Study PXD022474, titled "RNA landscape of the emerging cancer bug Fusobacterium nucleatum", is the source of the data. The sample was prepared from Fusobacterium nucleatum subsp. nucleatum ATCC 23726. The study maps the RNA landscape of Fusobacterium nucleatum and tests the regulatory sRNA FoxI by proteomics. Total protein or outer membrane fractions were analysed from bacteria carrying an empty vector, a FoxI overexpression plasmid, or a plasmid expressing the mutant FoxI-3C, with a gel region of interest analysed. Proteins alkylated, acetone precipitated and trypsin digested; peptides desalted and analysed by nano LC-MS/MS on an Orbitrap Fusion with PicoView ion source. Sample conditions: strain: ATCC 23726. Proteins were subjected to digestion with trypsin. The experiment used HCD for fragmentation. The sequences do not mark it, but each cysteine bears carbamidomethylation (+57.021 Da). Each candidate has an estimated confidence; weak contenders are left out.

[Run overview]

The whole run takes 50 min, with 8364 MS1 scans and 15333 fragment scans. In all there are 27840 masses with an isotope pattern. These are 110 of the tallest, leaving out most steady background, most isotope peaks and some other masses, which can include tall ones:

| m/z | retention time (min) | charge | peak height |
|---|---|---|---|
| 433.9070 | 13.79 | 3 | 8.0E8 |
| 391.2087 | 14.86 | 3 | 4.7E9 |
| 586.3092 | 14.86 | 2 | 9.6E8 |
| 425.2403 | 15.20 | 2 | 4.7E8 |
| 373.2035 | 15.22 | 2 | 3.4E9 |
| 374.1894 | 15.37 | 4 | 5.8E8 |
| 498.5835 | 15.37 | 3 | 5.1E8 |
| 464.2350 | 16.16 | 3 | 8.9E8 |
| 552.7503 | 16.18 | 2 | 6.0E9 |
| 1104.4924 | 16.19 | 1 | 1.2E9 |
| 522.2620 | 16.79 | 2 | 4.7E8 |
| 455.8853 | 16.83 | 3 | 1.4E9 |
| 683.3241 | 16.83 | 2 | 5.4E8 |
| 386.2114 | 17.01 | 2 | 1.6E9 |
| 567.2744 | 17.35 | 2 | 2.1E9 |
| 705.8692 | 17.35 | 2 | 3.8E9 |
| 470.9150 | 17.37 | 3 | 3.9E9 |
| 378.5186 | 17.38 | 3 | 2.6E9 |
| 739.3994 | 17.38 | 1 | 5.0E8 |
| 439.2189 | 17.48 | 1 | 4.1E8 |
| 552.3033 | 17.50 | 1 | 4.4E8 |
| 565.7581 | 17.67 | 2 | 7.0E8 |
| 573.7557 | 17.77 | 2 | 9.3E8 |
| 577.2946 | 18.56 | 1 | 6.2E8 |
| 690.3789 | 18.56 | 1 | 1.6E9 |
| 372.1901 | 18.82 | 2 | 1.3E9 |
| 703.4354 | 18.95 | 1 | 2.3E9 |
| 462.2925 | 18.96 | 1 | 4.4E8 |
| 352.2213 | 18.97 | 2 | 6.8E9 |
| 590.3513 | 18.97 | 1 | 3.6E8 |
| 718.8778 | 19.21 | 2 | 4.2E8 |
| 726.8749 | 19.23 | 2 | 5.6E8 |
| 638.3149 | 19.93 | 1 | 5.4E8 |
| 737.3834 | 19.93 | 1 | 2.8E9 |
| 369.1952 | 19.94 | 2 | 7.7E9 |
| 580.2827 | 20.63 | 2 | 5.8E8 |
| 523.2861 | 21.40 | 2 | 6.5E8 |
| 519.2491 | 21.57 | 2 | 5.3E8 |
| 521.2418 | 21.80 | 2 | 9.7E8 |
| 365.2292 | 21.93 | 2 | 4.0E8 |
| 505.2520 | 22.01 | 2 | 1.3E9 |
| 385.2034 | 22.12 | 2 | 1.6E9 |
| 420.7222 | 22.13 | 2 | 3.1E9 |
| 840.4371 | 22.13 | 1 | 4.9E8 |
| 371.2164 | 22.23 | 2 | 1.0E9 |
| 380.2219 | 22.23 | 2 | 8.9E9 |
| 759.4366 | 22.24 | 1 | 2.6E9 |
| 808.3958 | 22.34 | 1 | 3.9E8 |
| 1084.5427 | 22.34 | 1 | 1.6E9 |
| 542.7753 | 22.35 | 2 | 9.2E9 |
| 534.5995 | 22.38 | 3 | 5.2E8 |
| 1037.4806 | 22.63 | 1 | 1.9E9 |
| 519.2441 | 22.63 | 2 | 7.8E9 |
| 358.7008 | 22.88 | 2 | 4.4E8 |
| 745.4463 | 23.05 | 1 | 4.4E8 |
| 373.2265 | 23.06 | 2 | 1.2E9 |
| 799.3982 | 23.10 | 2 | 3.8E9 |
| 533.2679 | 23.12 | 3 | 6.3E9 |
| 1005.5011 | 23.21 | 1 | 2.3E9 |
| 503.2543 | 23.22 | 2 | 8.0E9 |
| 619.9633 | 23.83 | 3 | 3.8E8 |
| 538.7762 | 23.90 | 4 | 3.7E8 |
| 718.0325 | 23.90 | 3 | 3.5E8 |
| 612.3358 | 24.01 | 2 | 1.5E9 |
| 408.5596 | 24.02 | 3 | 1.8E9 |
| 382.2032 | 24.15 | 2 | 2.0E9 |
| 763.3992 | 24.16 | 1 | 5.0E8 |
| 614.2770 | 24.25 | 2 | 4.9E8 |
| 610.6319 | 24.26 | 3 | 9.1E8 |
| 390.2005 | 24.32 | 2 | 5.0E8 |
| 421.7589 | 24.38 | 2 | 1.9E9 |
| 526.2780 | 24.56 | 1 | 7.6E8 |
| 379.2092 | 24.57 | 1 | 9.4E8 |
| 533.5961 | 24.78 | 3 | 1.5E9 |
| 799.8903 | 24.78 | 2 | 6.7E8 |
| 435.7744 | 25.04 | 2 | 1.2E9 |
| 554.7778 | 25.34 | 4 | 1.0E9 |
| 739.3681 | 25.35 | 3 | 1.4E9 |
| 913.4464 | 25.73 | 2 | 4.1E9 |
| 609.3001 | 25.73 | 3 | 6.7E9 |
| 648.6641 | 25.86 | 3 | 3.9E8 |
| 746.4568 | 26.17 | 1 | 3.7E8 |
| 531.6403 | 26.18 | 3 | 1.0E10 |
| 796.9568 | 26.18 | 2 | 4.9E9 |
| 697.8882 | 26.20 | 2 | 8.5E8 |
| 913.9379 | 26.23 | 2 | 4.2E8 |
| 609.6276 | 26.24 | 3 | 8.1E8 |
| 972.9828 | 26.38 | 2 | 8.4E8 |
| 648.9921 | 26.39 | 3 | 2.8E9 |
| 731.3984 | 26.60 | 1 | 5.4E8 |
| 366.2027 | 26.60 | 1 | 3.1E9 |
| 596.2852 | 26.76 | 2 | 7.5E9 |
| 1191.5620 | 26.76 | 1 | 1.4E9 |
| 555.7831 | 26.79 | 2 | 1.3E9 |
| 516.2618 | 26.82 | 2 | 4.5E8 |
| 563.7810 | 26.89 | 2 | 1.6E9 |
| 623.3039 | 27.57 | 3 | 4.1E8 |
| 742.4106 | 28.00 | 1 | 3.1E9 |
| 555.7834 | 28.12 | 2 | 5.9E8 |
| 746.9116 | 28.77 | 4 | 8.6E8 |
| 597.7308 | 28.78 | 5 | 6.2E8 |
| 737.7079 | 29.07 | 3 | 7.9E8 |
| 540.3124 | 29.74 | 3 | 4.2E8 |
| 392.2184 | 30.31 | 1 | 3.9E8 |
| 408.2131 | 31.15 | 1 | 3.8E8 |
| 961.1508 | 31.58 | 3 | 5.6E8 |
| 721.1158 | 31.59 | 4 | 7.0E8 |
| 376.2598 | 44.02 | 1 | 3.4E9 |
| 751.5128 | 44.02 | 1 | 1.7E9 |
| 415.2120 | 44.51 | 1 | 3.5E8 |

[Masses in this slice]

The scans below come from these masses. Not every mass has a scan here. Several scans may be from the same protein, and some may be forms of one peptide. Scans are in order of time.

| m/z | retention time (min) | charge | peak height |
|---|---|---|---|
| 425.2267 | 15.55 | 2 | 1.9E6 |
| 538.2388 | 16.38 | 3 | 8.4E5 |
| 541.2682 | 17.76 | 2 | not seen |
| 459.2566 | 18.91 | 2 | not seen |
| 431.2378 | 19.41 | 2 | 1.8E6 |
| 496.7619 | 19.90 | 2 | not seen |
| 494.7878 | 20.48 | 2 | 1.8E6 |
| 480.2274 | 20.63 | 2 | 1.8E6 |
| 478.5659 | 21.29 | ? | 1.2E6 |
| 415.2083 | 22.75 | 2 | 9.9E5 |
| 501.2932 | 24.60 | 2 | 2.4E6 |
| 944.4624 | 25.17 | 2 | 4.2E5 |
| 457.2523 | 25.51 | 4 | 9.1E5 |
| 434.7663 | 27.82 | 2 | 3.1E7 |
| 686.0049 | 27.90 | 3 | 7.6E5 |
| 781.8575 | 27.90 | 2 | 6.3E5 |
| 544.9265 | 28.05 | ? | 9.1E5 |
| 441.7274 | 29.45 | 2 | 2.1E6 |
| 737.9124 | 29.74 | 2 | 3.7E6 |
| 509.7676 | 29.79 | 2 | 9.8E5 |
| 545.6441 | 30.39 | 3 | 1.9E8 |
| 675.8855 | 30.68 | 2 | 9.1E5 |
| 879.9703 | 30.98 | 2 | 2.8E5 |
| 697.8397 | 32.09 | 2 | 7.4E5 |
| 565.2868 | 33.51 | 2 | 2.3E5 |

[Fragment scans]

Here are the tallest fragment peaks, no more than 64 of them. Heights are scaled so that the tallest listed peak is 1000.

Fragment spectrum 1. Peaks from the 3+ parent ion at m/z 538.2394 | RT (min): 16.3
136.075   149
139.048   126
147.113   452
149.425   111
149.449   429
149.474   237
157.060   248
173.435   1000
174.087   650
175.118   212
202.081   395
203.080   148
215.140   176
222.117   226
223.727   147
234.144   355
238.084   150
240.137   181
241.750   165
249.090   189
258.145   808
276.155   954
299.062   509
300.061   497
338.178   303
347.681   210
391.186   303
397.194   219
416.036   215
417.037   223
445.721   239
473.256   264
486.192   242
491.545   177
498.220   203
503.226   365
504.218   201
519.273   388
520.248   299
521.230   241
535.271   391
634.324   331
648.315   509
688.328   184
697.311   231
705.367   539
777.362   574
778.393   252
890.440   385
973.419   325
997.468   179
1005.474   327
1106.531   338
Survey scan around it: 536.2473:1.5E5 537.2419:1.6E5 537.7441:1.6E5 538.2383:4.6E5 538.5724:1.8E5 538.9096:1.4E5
Fragment ions: y1 +K 147.113, y2 +E 276.155, y3 +D 391.186, y4 +K 519.273, y5 +E 648.315, y6 +E 777.362, y7 +I 890.440, y7++ 445.721, y8 +D 1005.474, y9 +T 1106.531, b2 +NS 202.081, y2-H2O 258.145, y12-H2O++ 697.311, a2 174.087
Suggested sequence: NSGTM(ox)TDIEEKDEK (99%)

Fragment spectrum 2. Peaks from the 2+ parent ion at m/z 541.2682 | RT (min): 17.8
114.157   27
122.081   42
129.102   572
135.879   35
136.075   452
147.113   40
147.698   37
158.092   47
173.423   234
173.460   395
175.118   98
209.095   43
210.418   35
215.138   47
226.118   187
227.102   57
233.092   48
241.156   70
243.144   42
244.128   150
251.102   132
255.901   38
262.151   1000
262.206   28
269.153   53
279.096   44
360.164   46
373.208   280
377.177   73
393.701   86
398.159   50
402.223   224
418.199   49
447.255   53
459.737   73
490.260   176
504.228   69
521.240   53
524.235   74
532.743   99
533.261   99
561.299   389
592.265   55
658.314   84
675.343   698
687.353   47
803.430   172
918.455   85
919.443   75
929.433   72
Fragment ions: y1 +R 175.118, y2 +S 262.151, y3 +D 377.177, y4 +L 490.260, y5 +A 561.299, y6 +N 675.343, y7 +K 803.430, y7++ 402.223, y8 +D 918.455, y8++ 459.737, b2 +YD 279.096, b4 +KN 521.240, b5 +A 592.265, y1-NH3 158.092, y6-NH3 658.314, y7-NH3++ 393.701, b6-H2O 687.353, a2 251.102, KN internal 243.144, DK internal 244.128, imm. Y 136.075
Suggested sequence: YDKNALDSR (99%)

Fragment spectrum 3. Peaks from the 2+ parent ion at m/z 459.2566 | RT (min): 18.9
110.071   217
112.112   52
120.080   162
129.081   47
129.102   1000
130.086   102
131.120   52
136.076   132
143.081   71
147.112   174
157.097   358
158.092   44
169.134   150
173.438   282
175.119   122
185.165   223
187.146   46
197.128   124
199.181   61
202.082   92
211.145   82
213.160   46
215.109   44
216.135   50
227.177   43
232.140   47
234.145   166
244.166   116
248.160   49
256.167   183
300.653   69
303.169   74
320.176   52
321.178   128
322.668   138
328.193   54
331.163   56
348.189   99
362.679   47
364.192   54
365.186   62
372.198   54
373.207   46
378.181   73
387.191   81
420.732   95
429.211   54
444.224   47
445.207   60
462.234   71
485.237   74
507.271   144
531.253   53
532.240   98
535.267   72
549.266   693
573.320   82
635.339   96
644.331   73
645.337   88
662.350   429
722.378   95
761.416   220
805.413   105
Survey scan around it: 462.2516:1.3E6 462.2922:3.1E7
Fragment ions: y1 +K 147.112, y2 +S 234.145, y3 +N 348.189, y4 +N 462.234, y5 +S 549.266, y6 +L 662.350, y7 +V 761.416, b2 +GV 157.097, b3 +V 256.167, y1-NH3 130.086, y2-H2O 216.135, y3-NH3 331.163, y4-H2O 444.224, y4-NH3 445.207, y5-H2O 531.253, y5-NH3 532.240, y6-H2O 644.331, y6-H2O++ 322.668, a2 129.102, VL-CO internal 185.165, SN internal 202.082, VL internal 213.160, LSNN internal 429.211
Suggested sequence: GVVLSNNSK (99%)

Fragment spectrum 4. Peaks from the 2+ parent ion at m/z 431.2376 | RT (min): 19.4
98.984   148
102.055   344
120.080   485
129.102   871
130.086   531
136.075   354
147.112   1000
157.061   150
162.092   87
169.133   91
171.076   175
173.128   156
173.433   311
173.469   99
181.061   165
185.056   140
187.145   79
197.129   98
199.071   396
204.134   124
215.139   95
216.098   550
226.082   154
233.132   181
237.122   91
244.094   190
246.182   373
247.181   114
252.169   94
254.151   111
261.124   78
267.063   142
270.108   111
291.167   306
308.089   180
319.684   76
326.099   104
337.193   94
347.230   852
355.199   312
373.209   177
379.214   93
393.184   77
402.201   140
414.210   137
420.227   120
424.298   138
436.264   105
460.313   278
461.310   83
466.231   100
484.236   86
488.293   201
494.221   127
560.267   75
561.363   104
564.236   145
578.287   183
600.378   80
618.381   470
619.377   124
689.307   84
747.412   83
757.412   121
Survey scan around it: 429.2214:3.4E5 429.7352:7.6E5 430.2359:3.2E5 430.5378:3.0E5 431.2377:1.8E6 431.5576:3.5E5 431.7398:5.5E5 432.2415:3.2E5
Fragment ions: y1 +K 147.112, y2 +V 246.182, y3 +T 347.230, y4 +I 460.313, y5 +T 561.363, y6 +G 618.381, b2 +NE 244.094, y1-H2O 129.102, y1-NH3 130.086, y6-H2O 600.378, b2-H2O 226.082, a2 216.098, GTIT internal 373.209, imm. E 102.055
Suggested sequence: NEGTITVK (99%)

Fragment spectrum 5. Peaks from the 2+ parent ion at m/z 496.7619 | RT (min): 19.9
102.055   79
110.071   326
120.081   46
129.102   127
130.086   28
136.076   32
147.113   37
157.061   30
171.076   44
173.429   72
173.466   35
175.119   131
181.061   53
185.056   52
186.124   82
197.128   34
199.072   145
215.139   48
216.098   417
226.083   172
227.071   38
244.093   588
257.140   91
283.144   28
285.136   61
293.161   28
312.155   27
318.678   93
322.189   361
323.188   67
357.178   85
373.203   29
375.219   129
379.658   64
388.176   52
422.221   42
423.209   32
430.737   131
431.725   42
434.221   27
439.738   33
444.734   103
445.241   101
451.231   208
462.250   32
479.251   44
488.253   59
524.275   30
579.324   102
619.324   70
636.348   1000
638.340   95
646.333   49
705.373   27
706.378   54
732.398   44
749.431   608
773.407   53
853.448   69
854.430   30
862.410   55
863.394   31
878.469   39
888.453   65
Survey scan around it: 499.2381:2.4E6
Fragment ions: y1 +R 175.119, y2 +F 322.189, y3 +E 451.231, y4 +K 579.324, y5 +G 636.348, y5++ 318.678, y6 +I 749.431, y6++ 375.219, y7 +E 878.469, y7++ 439.738, b2 +NE 244.093, b3 +I 357.178, y5-NH3 619.324, y6-NH3 732.398, y7-H2O++ 430.737, b2-H2O 226.083, a2 216.098, p-NH3++ 488.253, GK internal 186.124, imm. E 102.055, imm. F 120.081
Suggested sequence: NEIGKEFR (50%); or NELGKEFR (50%)
The I/L forms fit the peaks equally well.

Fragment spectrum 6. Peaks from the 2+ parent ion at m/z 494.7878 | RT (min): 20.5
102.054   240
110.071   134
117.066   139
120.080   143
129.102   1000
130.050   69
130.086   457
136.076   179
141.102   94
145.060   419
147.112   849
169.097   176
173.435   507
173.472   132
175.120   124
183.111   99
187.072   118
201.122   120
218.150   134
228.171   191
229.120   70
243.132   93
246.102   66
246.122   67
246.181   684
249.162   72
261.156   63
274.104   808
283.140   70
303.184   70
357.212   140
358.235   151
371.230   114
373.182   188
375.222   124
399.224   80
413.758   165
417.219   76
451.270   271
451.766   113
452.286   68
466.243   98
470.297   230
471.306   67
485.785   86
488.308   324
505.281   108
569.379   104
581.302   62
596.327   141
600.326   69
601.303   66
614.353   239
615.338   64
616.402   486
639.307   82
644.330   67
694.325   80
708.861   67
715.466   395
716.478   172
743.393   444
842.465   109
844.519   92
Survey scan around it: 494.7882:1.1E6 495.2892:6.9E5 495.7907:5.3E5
Fragment ions: y1 +K 147.112, y2 +V 246.181, y3 +E 375.222, y4 +L 488.308, y5 +K 616.402, y6 +V 715.466, y6++ 358.235, y7 +E 844.519, y8++ +G 451.270, b2 +SG 145.060, b3 +E 274.104, b6 +VKL 614.353, b7 +E 743.393, b8 +V 842.465, y1-H2O 129.102, y1-NH3 130.086, y2-H2O 228.171, y3-H2O 357.212, y4-H2O 470.297, y7-H2O++ 413.758, a2 117.066, p-H2O++ 485.785, GE internal 187.072, EV-CO internal 201.122, EV internal 229.120, LE internal 243.132, KLE internal 371.230, imm. E 102.054
Suggested sequence: SGEVKLEVK (99%)

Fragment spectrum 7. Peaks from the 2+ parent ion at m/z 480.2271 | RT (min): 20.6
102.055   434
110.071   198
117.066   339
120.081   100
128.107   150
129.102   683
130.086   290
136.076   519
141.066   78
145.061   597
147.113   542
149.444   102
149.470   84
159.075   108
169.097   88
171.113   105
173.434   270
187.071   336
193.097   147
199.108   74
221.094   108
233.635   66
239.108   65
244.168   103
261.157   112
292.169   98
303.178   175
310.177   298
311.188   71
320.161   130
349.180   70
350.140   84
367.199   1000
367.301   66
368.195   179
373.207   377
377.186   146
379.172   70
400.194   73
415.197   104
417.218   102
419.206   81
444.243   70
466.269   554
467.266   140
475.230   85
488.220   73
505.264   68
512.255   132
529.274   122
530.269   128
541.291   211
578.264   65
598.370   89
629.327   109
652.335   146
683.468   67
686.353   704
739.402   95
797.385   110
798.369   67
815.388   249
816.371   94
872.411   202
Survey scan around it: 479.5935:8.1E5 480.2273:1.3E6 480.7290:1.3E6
Fragment ions: y1 +K 147.113, y2 +Y 310.177, y3 +G 367.199, y4 +V 466.269, y4++ 233.635, y5 +Y 629.327, y6 +G 686.353, y7 +E 815.388, y8 +G 872.411, b2 +SG 145.061, y1-H2O 129.102, y1-NH3 130.086, y7-H2O 797.385, y7-NH3 798.369, a2 117.066, GE-CO internal 159.075, GE internal 187.071, GYV internal 320.161, imm. E 102.055, imm. Y 136.076
Suggested sequence: SGEGYVGYK (99%)

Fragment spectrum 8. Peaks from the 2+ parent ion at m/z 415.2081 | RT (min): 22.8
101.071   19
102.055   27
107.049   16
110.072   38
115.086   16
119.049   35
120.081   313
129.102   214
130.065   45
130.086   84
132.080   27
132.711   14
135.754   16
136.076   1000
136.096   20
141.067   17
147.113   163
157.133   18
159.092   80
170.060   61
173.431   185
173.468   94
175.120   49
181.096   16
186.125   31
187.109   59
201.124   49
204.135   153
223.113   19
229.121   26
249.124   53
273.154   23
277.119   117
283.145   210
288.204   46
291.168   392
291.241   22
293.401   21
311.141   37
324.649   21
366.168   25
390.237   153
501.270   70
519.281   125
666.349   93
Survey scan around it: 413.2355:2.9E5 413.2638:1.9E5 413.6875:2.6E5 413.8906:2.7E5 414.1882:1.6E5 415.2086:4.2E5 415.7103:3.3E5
Fragment ions: y1 +K 147.113, y2 +G 204.135, y3 +S 291.168, y4 +V 390.237, y5 +E 519.281, y6 +F 666.349, b2 +YF 311.141, y1-H2O 129.102, y1-NH3 130.086, y2-H2O 186.125, y2-NH3 187.109, y3-H2O 273.154, y5-H2O 501.270, a2 283.145, EV-CO internal 201.124, EV internal 229.121, FE-CO internal 249.124, FE internal 277.119, imm. E 102.055, imm. F 120.081, imm. Y 136.076
Suggested sequence: YFEVSGK (99%)

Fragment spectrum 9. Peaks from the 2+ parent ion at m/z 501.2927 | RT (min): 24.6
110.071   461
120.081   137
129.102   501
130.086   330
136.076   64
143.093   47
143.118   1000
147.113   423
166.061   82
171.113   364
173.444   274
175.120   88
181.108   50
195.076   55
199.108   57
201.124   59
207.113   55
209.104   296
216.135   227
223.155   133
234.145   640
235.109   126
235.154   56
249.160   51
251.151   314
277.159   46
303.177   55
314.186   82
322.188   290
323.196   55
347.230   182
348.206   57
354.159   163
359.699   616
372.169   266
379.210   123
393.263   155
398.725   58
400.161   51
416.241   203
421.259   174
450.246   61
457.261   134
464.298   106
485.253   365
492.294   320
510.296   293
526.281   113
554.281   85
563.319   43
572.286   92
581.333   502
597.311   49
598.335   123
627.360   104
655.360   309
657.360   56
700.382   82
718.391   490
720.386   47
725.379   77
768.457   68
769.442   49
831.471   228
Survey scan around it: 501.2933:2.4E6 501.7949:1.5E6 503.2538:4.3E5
Fragment ions: y1 +K 147.113, y2 +S 234.145, y3 +L 347.230, y4 +Y 510.296, y5 +A 581.333, y6 +H 718.391, y6++ 359.699, y7 +L 831.471, y7++ 416.241, b2 +GI 171.113, b4 +LH 421.259, b5 +A 492.294, b6 +Y 655.360, y1-H2O 129.102, y1-NH3 130.086, y2-H2O 216.135, y5-H2O 563.319, y6-H2O 700.382, a2 143.118, a4 393.263, a5 464.298, a6 627.360, HA-CO internal 181.108, LS internal 201.124, AY-CO internal 207.113, HA internal 209.104, LH-CO internal 223.155, AY internal 235.109, LH internal 251.151, LHA internal 322.188, HAY internal 372.169, LHAY internal 485.253, imm. H 110.071, imm. Y 136.076
Suggested sequence: GILHAYLSK (99%)

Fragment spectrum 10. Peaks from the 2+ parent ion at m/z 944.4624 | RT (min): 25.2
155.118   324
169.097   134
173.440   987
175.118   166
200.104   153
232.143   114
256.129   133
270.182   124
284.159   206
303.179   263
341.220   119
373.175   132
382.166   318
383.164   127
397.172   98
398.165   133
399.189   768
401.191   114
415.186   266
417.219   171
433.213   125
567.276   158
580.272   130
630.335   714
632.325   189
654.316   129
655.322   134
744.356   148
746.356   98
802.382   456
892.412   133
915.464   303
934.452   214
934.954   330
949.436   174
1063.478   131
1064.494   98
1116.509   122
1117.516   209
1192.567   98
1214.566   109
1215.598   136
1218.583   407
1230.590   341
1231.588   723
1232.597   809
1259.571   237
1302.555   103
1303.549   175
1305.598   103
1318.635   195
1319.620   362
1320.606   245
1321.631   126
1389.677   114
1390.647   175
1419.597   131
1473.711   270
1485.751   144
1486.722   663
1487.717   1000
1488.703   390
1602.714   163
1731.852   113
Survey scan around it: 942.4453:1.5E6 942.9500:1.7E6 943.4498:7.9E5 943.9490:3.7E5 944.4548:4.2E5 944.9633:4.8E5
Fragment ions: y5 580.272, y8 +PSQ 892.412, y9 +G 949.436, y10 +N 1063.478, y12 +QE 1320.606, y16 1731.852, b3 +VGI 270.182, b4 +A 341.220, y4-H2O 415.186, y12-H2O 1302.555, y12-NH3 1303.549
Suggested sequence: VGIAQVQENGPSQFDGNK (90%)

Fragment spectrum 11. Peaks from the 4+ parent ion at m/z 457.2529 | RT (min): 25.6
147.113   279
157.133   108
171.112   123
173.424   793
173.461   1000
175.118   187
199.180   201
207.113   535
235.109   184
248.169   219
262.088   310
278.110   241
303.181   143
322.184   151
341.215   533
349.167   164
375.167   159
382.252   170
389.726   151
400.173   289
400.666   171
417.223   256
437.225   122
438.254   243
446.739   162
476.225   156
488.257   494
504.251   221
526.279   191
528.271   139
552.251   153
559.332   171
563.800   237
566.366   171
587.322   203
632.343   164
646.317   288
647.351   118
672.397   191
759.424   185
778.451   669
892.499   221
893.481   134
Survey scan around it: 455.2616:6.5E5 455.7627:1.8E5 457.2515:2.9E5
Fragment ions: y1 +K 147.113, y4 +KYK 566.366, y6 +PD 778.451, y6++ 389.726, y7 +N 892.499, y7++ 446.739, y8++ +Y 528.271, y9++ +A 563.800, b3 +LLN 341.215, b4 +M(ox) 488.257, b5 +V 587.322, a2 199.180, LNM(ox) internal 375.167, PDKYK internal 632.343
Suggested sequence: LLNM(ox)VLAYNPDKYKK (99%)

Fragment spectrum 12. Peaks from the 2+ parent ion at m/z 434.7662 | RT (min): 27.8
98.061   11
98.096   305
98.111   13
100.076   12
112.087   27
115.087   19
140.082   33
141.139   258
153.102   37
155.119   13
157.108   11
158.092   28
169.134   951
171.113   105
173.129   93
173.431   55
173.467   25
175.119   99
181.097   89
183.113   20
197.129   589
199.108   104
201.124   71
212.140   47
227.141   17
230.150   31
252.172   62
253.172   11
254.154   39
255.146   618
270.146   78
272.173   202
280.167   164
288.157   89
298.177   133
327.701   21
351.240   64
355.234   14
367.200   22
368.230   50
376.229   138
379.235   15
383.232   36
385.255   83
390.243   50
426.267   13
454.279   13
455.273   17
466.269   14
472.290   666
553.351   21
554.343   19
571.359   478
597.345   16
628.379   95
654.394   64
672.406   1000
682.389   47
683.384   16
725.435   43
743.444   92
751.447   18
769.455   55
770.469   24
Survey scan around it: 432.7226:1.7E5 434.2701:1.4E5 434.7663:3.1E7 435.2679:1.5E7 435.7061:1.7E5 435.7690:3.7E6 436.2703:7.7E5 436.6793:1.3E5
Fragment ions: no assignments
Suggested sequence: no reliable match

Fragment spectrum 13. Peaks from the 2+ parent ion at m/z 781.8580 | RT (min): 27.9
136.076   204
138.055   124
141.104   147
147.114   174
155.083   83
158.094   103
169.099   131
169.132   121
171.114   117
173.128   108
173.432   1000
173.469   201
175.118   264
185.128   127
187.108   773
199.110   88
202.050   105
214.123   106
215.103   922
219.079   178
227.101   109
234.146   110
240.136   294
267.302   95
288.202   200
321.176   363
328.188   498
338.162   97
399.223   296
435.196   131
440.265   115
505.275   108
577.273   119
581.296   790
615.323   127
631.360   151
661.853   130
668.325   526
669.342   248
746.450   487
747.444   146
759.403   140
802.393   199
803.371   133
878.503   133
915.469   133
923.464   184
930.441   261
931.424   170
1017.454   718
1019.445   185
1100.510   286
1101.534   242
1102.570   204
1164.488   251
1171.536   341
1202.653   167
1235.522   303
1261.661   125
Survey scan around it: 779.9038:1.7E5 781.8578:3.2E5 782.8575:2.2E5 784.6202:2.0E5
Fragment ions: y1 +K 147.114, y2 +S 234.146, y3 +S 321.176, y5 +PY 581.296, y6 +S 668.325, y9 +SFD 1017.454, y10 +M(ox) 1164.488, y11 +A 1235.522, b2 +DV 215.103, b3 +I 328.188, b4 +A 399.223, y11-CH4SO 1171.536, a2 187.108, IA internal 185.128, AM(ox) internal 219.079, imm. Y 136.076
Suggested sequence: DVIAM(ox)SFDSPYSSK (99%)

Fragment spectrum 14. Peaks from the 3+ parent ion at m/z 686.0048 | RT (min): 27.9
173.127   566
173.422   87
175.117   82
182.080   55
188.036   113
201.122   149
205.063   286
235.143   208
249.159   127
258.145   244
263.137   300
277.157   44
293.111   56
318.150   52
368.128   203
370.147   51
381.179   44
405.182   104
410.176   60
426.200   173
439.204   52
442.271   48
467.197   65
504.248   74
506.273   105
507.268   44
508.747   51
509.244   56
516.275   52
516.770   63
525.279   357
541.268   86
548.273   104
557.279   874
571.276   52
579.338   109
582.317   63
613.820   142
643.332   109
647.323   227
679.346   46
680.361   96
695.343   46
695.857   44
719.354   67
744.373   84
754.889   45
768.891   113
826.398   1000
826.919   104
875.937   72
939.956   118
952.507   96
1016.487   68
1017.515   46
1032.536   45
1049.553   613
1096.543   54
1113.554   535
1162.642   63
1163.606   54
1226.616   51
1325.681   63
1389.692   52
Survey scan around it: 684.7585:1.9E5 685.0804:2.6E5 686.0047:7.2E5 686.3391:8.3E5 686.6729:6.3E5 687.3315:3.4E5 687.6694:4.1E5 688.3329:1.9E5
Fragment ions: y1 +R 175.117, y4 +AIM(ox) 506.273, y5 +H 643.332, y6 +T 744.373, y9 +GNT 1016.487, y9++ 508.747, y10 +P 1113.554, y10++ 557.279, y11 +L 1226.616, y11++ 613.820, y12 +Y 1389.692, y12++ 695.343, b2 +SI 201.122, b3 +G 258.145, b4 +M(ox) 405.182, y5-CH4SO 579.338, y10-CH4SO++ 525.279, y10-H2O++ 548.273, a2 173.127, GM(ox)Y internal 368.128, YVY internal 426.200, GM(ox)YV internal 467.197, y9++ 13C 509.244
Suggested sequence: SIGM(ox)YVYLPGNTTHAIM(ox)R (99%)

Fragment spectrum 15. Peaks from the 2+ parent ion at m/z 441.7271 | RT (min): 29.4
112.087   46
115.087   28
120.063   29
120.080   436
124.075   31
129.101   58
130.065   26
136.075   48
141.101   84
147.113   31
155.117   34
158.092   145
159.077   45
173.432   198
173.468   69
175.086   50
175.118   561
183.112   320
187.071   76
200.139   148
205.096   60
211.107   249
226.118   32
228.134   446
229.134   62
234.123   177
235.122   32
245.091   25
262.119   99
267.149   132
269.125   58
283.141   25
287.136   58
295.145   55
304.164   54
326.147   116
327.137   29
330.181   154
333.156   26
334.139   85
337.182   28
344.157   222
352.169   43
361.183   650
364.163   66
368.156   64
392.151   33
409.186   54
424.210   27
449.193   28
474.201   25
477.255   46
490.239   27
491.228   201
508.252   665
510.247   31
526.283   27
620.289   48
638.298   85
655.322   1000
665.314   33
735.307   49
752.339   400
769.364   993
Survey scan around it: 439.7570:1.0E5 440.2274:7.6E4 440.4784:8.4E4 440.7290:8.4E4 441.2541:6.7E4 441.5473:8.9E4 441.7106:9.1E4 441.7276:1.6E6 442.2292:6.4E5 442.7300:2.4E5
Fragment ions: y1 +R 175.118, y2 +E 304.164, y3 +G 361.183, y4 +F 508.252, y5 +F 655.322, y6 +N 769.364, b2 +IN 228.134, y1-NH3 158.092, y2-NH3 287.136, y3-NH3 344.157, y4-H2O 490.239, y4-NH3 491.228, y5-NH3 638.298, y6-NH3 752.339, b2-NH3 211.107, a2 200.139, GE-CO internal 159.077, GE internal 187.071, FG internal 205.096, NF-CO internal 234.123, NF internal 262.119, FF-CO internal 267.149, FF internal 295.145, FGE internal 334.139, FFG internal 352.169, NFF internal 409.186, imm. R-NH3 112.087, imm. F 120.080
Suggested sequence: INFFGER (99%)

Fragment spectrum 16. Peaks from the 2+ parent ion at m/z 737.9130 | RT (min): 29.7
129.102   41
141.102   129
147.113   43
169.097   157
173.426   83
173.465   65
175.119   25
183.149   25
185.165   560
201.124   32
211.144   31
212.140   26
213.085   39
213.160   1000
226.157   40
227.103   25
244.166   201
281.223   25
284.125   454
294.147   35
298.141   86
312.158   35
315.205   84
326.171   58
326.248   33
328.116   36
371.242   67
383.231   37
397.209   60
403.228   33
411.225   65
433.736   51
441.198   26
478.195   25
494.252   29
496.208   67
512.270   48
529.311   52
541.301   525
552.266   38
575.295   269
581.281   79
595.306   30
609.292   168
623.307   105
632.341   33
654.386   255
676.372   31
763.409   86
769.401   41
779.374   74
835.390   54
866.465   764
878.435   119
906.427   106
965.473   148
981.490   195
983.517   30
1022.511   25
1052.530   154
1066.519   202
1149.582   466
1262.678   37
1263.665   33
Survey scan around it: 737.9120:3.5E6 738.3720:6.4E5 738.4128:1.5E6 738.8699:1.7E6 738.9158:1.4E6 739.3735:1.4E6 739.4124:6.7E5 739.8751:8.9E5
Fragment ions: y1 +K 147.113, y2 +P 244.166, y3 +A 315.205, y5 +PE 541.301, y6 +L 654.386, y8 +PD 866.465, y8++ 433.736, y9 +D 981.490, y10 +A 1052.530, y11 +P 1149.582, y11++ 575.295, y12 +I 1262.678, b2 +IV 213.160, b3 +I 326.248, y1-H2O 129.102, y2-H2O 226.157, a2 185.165, PA-CO internal 141.102, PA internal 169.097, IP-CO internal 183.149, IP internal 211.144, PE internal 227.103, PAD internal 284.125, PEA internal 298.141, PDL internal 326.171, DPD internal 328.116, IPAD internal 397.209, LPEA internal 411.225, DPDL internal 441.198, PADPD internal 496.208, PDLPE internal 552.266, PADPDL internal 609.292, PDLPEA internal 623.307
Suggested sequence: IVIPADPDLPEAPK (99%)

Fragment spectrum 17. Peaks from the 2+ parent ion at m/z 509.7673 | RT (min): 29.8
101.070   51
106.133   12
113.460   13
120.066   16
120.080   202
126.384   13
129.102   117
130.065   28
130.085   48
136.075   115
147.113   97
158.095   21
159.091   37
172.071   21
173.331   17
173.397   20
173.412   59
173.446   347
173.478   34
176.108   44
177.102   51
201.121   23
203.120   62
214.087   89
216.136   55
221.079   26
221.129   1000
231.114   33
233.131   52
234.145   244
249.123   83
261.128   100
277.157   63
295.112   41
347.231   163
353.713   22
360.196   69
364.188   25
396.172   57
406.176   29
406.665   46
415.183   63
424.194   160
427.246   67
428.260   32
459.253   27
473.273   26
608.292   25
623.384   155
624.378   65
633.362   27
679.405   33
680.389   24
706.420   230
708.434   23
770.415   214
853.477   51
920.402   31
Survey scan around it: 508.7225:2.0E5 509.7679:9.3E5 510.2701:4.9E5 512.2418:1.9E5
Fragment ions: y1 +K 147.113, y2 +S 234.145, y3 +L 347.231, y5 +LY 623.384, y6 +M(ox) 770.415, y7++ +F 459.253, b2 +TF 249.123, y1-H2O 129.102, y1-NH3 130.085, y2-H2O 216.136, y6-CH4SO 706.420, y7-CH4SO++ 427.246, b2-H2O 231.114, a2 221.129, M(ox)L-CO internal 233.131, M(ox)L internal 261.128, LY internal 277.157, FM(ox) internal 295.112, YLS internal 364.188, M(ox)LY internal 424.194, imm. F 120.080, imm. Y 136.075
Suggested sequence: TFM(ox)LYLSK (99%)

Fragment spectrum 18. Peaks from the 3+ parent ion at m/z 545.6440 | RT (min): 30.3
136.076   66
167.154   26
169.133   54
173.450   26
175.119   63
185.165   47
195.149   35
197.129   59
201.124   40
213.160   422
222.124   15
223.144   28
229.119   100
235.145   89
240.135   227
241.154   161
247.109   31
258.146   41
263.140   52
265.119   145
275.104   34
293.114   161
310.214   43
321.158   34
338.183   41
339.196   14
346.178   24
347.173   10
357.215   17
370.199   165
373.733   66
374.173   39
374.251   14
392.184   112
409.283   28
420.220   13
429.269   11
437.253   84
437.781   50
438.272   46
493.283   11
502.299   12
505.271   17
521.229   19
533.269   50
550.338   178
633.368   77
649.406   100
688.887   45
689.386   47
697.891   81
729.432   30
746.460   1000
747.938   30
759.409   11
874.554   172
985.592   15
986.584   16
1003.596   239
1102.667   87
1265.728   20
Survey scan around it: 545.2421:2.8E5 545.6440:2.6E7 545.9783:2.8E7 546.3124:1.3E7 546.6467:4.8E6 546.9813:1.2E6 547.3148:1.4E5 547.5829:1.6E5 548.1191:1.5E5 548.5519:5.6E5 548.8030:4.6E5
Fragment ions: no assignments
Suggested sequence: no reliable match

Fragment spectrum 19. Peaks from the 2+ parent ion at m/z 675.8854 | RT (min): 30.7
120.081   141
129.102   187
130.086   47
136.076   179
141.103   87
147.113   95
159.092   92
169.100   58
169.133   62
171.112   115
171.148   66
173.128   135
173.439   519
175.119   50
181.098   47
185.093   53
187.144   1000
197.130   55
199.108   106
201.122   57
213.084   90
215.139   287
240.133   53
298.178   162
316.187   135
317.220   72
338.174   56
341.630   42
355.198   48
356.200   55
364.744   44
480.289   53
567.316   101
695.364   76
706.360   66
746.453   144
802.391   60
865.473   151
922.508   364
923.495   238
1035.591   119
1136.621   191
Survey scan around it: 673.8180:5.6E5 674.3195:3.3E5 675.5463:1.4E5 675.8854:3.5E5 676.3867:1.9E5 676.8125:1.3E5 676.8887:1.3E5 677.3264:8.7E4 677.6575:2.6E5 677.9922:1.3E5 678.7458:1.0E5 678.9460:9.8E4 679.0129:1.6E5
Fragment ions: y1 +K 147.113, y3 +GL 317.220, y4 +Y 480.289, y5 +S 567.316, y6 +Q 695.364, y8 +GI 865.473, y9 +G 922.508, y10 +L 1035.591, y11 +T 1136.621, b2 +TI 215.139, b3 +T 316.187, y1-H2O 129.102, y1-NH3 130.086, b2-H2O 197.130, b3-H2O 298.178, a2 187.144, LG internal 171.112, imm. Y 136.076
Suggested sequence: TITLGGIQSYGLK (99%)

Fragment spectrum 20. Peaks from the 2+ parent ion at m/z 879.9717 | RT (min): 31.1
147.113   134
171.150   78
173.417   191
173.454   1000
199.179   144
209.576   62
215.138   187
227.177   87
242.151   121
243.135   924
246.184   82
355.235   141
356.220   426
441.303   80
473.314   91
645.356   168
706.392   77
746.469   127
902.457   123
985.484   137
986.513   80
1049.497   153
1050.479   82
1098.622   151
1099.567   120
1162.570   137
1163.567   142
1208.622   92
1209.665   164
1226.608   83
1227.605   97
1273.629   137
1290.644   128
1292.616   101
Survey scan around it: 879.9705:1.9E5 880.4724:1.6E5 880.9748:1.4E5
Fragment ions: y1 +K 147.113, y2 +V 246.184, y4 +QV 473.314, y6 +GD 645.356, y8 +EQ 902.457, y9 +M(ox) 1049.497, y10 +L 1162.570, y11 +Q 1290.644, b2 +LE 243.135, b3 +L 356.220, b8 986.513, y11-NH3 1273.629, a2 215.138, LI internal 227.177, IQ internal 242.151, LIQ internal 355.235, y10 13C 1163.567
Suggested sequence: LELIQLM(ox)EQGDQVVK (99%)

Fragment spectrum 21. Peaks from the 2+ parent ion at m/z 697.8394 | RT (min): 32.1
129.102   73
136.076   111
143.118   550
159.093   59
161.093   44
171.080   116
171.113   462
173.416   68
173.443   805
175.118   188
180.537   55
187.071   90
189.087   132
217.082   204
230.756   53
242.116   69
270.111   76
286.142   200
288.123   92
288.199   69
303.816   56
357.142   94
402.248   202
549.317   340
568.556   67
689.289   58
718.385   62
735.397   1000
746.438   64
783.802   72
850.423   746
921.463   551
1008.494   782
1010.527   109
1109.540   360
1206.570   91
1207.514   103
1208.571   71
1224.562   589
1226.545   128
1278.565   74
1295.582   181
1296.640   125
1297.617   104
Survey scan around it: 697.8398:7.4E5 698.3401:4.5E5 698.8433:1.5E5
Fragment ions: y1 +R 175.118, y2 +I 288.199, y3 +N 402.248, y4 +F 549.317, y5 +W 735.397, y6 +D 850.423, y7 +A 921.463, y8 +S 1008.494, y9 +T 1109.540, y10 +D 1224.562, b2 +VA 171.113, b3 +D 286.142, y10-H2O 1206.570, y11-NH3 1278.565, a2 143.118, TS-CO internal 161.093, AD internal 187.071, TS internal 189.087, DT internal 217.082, ADT-H2O internal 270.111, ADT internal 288.123, imm. W 159.093
Suggested sequence: VADTSADWFNIR (99%)

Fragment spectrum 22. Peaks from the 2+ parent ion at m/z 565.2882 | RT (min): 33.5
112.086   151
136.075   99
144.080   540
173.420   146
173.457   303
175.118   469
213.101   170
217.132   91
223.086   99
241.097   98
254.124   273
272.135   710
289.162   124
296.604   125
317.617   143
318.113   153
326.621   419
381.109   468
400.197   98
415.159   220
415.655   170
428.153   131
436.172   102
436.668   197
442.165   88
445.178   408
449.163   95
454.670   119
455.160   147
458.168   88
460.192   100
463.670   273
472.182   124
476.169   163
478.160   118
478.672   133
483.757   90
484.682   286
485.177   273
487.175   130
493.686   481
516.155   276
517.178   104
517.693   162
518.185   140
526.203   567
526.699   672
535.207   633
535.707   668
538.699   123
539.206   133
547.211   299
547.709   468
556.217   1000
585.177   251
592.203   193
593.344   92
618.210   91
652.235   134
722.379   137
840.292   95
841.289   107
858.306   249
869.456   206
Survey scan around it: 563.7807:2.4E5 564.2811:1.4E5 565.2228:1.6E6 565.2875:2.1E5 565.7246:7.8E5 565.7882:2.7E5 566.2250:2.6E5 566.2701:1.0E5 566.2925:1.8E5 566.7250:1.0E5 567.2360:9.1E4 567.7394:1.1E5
Fragment ions: y1 +R 175.118, y5 593.344, y6 +E 722.379, y7 +F 869.456, y8++ +P 483.757, imm. R-NH3 112.086, imm. Y 136.075
Suggested sequence: YPFEGIFTR (85%)

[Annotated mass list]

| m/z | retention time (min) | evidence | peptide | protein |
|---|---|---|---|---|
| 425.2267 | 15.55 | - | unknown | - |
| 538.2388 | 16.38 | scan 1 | NSGTM(ox)TDIEEKDEK | Autotransporter domain-containing protein (A0ABM6TPN3) |
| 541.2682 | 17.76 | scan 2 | YDKNALDSR | Autotransporter domain-containing protein (A0ABM6TPN3) |
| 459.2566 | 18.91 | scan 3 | GVVLSNNSK | Autotransporter domain-containing protein (A0ABM6TPN3) |
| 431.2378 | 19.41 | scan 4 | NEGTITVK | Autotransporter domain-containing protein (A0ABM6TPN3) |
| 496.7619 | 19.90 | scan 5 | NEIGKEFR (I or L uncertain) | Autotransporter domain-containing protein (A0ABM6TPN3) |
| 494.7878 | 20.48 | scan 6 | SGEVKLEVK | Autotransporter domain-containing protein (A0ABM6TPN3) |
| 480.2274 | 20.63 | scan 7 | SGEGYVGYK | Autotransporter domain-containing protein (A0ABM6TPN3) |
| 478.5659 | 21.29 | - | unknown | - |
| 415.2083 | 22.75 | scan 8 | YFEVSGK | Autotransporter domain-containing protein (A0ABM6TPN3) |
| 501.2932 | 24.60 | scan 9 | GILHAYLSK | ABC transporter, solute-binding protein (D5RA86) |
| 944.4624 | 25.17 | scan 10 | VGIAQVQENGPSQFDGNK | Autotransporter domain-containing protein (A0ABM6TPN3) |
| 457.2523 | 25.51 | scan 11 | LLNM(ox)VLAYNPDKYKK | ABC transporter, solute-binding protein (D5RA86) |
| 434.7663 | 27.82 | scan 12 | unknown | - |
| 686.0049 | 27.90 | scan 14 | SIGM(ox)YVYLPGNTTHAIM(ox)R | Autotransporter domain-containing protein (A0ABM6TPN3) |
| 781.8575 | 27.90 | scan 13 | DVIAM(ox)SFDSPYSSK | Autotransporter domain-containing protein (A0ABM6TPN3) |
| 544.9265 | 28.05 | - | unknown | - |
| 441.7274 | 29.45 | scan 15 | INFFGER | Autotransporter domain-containing protein (A0ABM6TPN3) |
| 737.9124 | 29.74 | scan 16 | IVIPADPDLPEAPK | Autotransporter domain-containing protein (A0ABM6TPN3) |
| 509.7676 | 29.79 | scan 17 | TFM(ox)LYLSK | Autotransporter domain-containing protein (A0ABM6TPN3) |
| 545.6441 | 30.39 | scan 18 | unknown | - |
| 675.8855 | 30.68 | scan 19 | TITLGGIQSYGLK | a variant or close relative of Autotransporter domain-containing protein (A0ABM6TPN3) |
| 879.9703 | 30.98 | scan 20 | LELIQLM(ox)EQGDQVVK | Autotransporter domain-containing protein (A0ABM6TPN3) |
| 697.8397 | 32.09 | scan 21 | VADTSADWFNIR | Autotransporter domain-containing protein (A0ABM6TPN3) |
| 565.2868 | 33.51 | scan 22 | YPFEGIFTR | Autotransporter domain-containing protein (A0ABM6TPN3) |

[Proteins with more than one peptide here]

- Scans 1, 2, 3, 4, 5, 6, 7, 8, 10, 13, 14, 15, 16, 17, 19, 20, 21 and 22: 18 peptides of Autotransporter domain-containing protein (C7Y58_04335, A0ABM6TPN3) or of its close relatives.
- Scans 9 and 11: 2 peptides of ABC transporter, solute-binding protein (HMPREF0397_0121, D5RA86). These scans cover residues 113-121 and 141-155 of its 352 residues.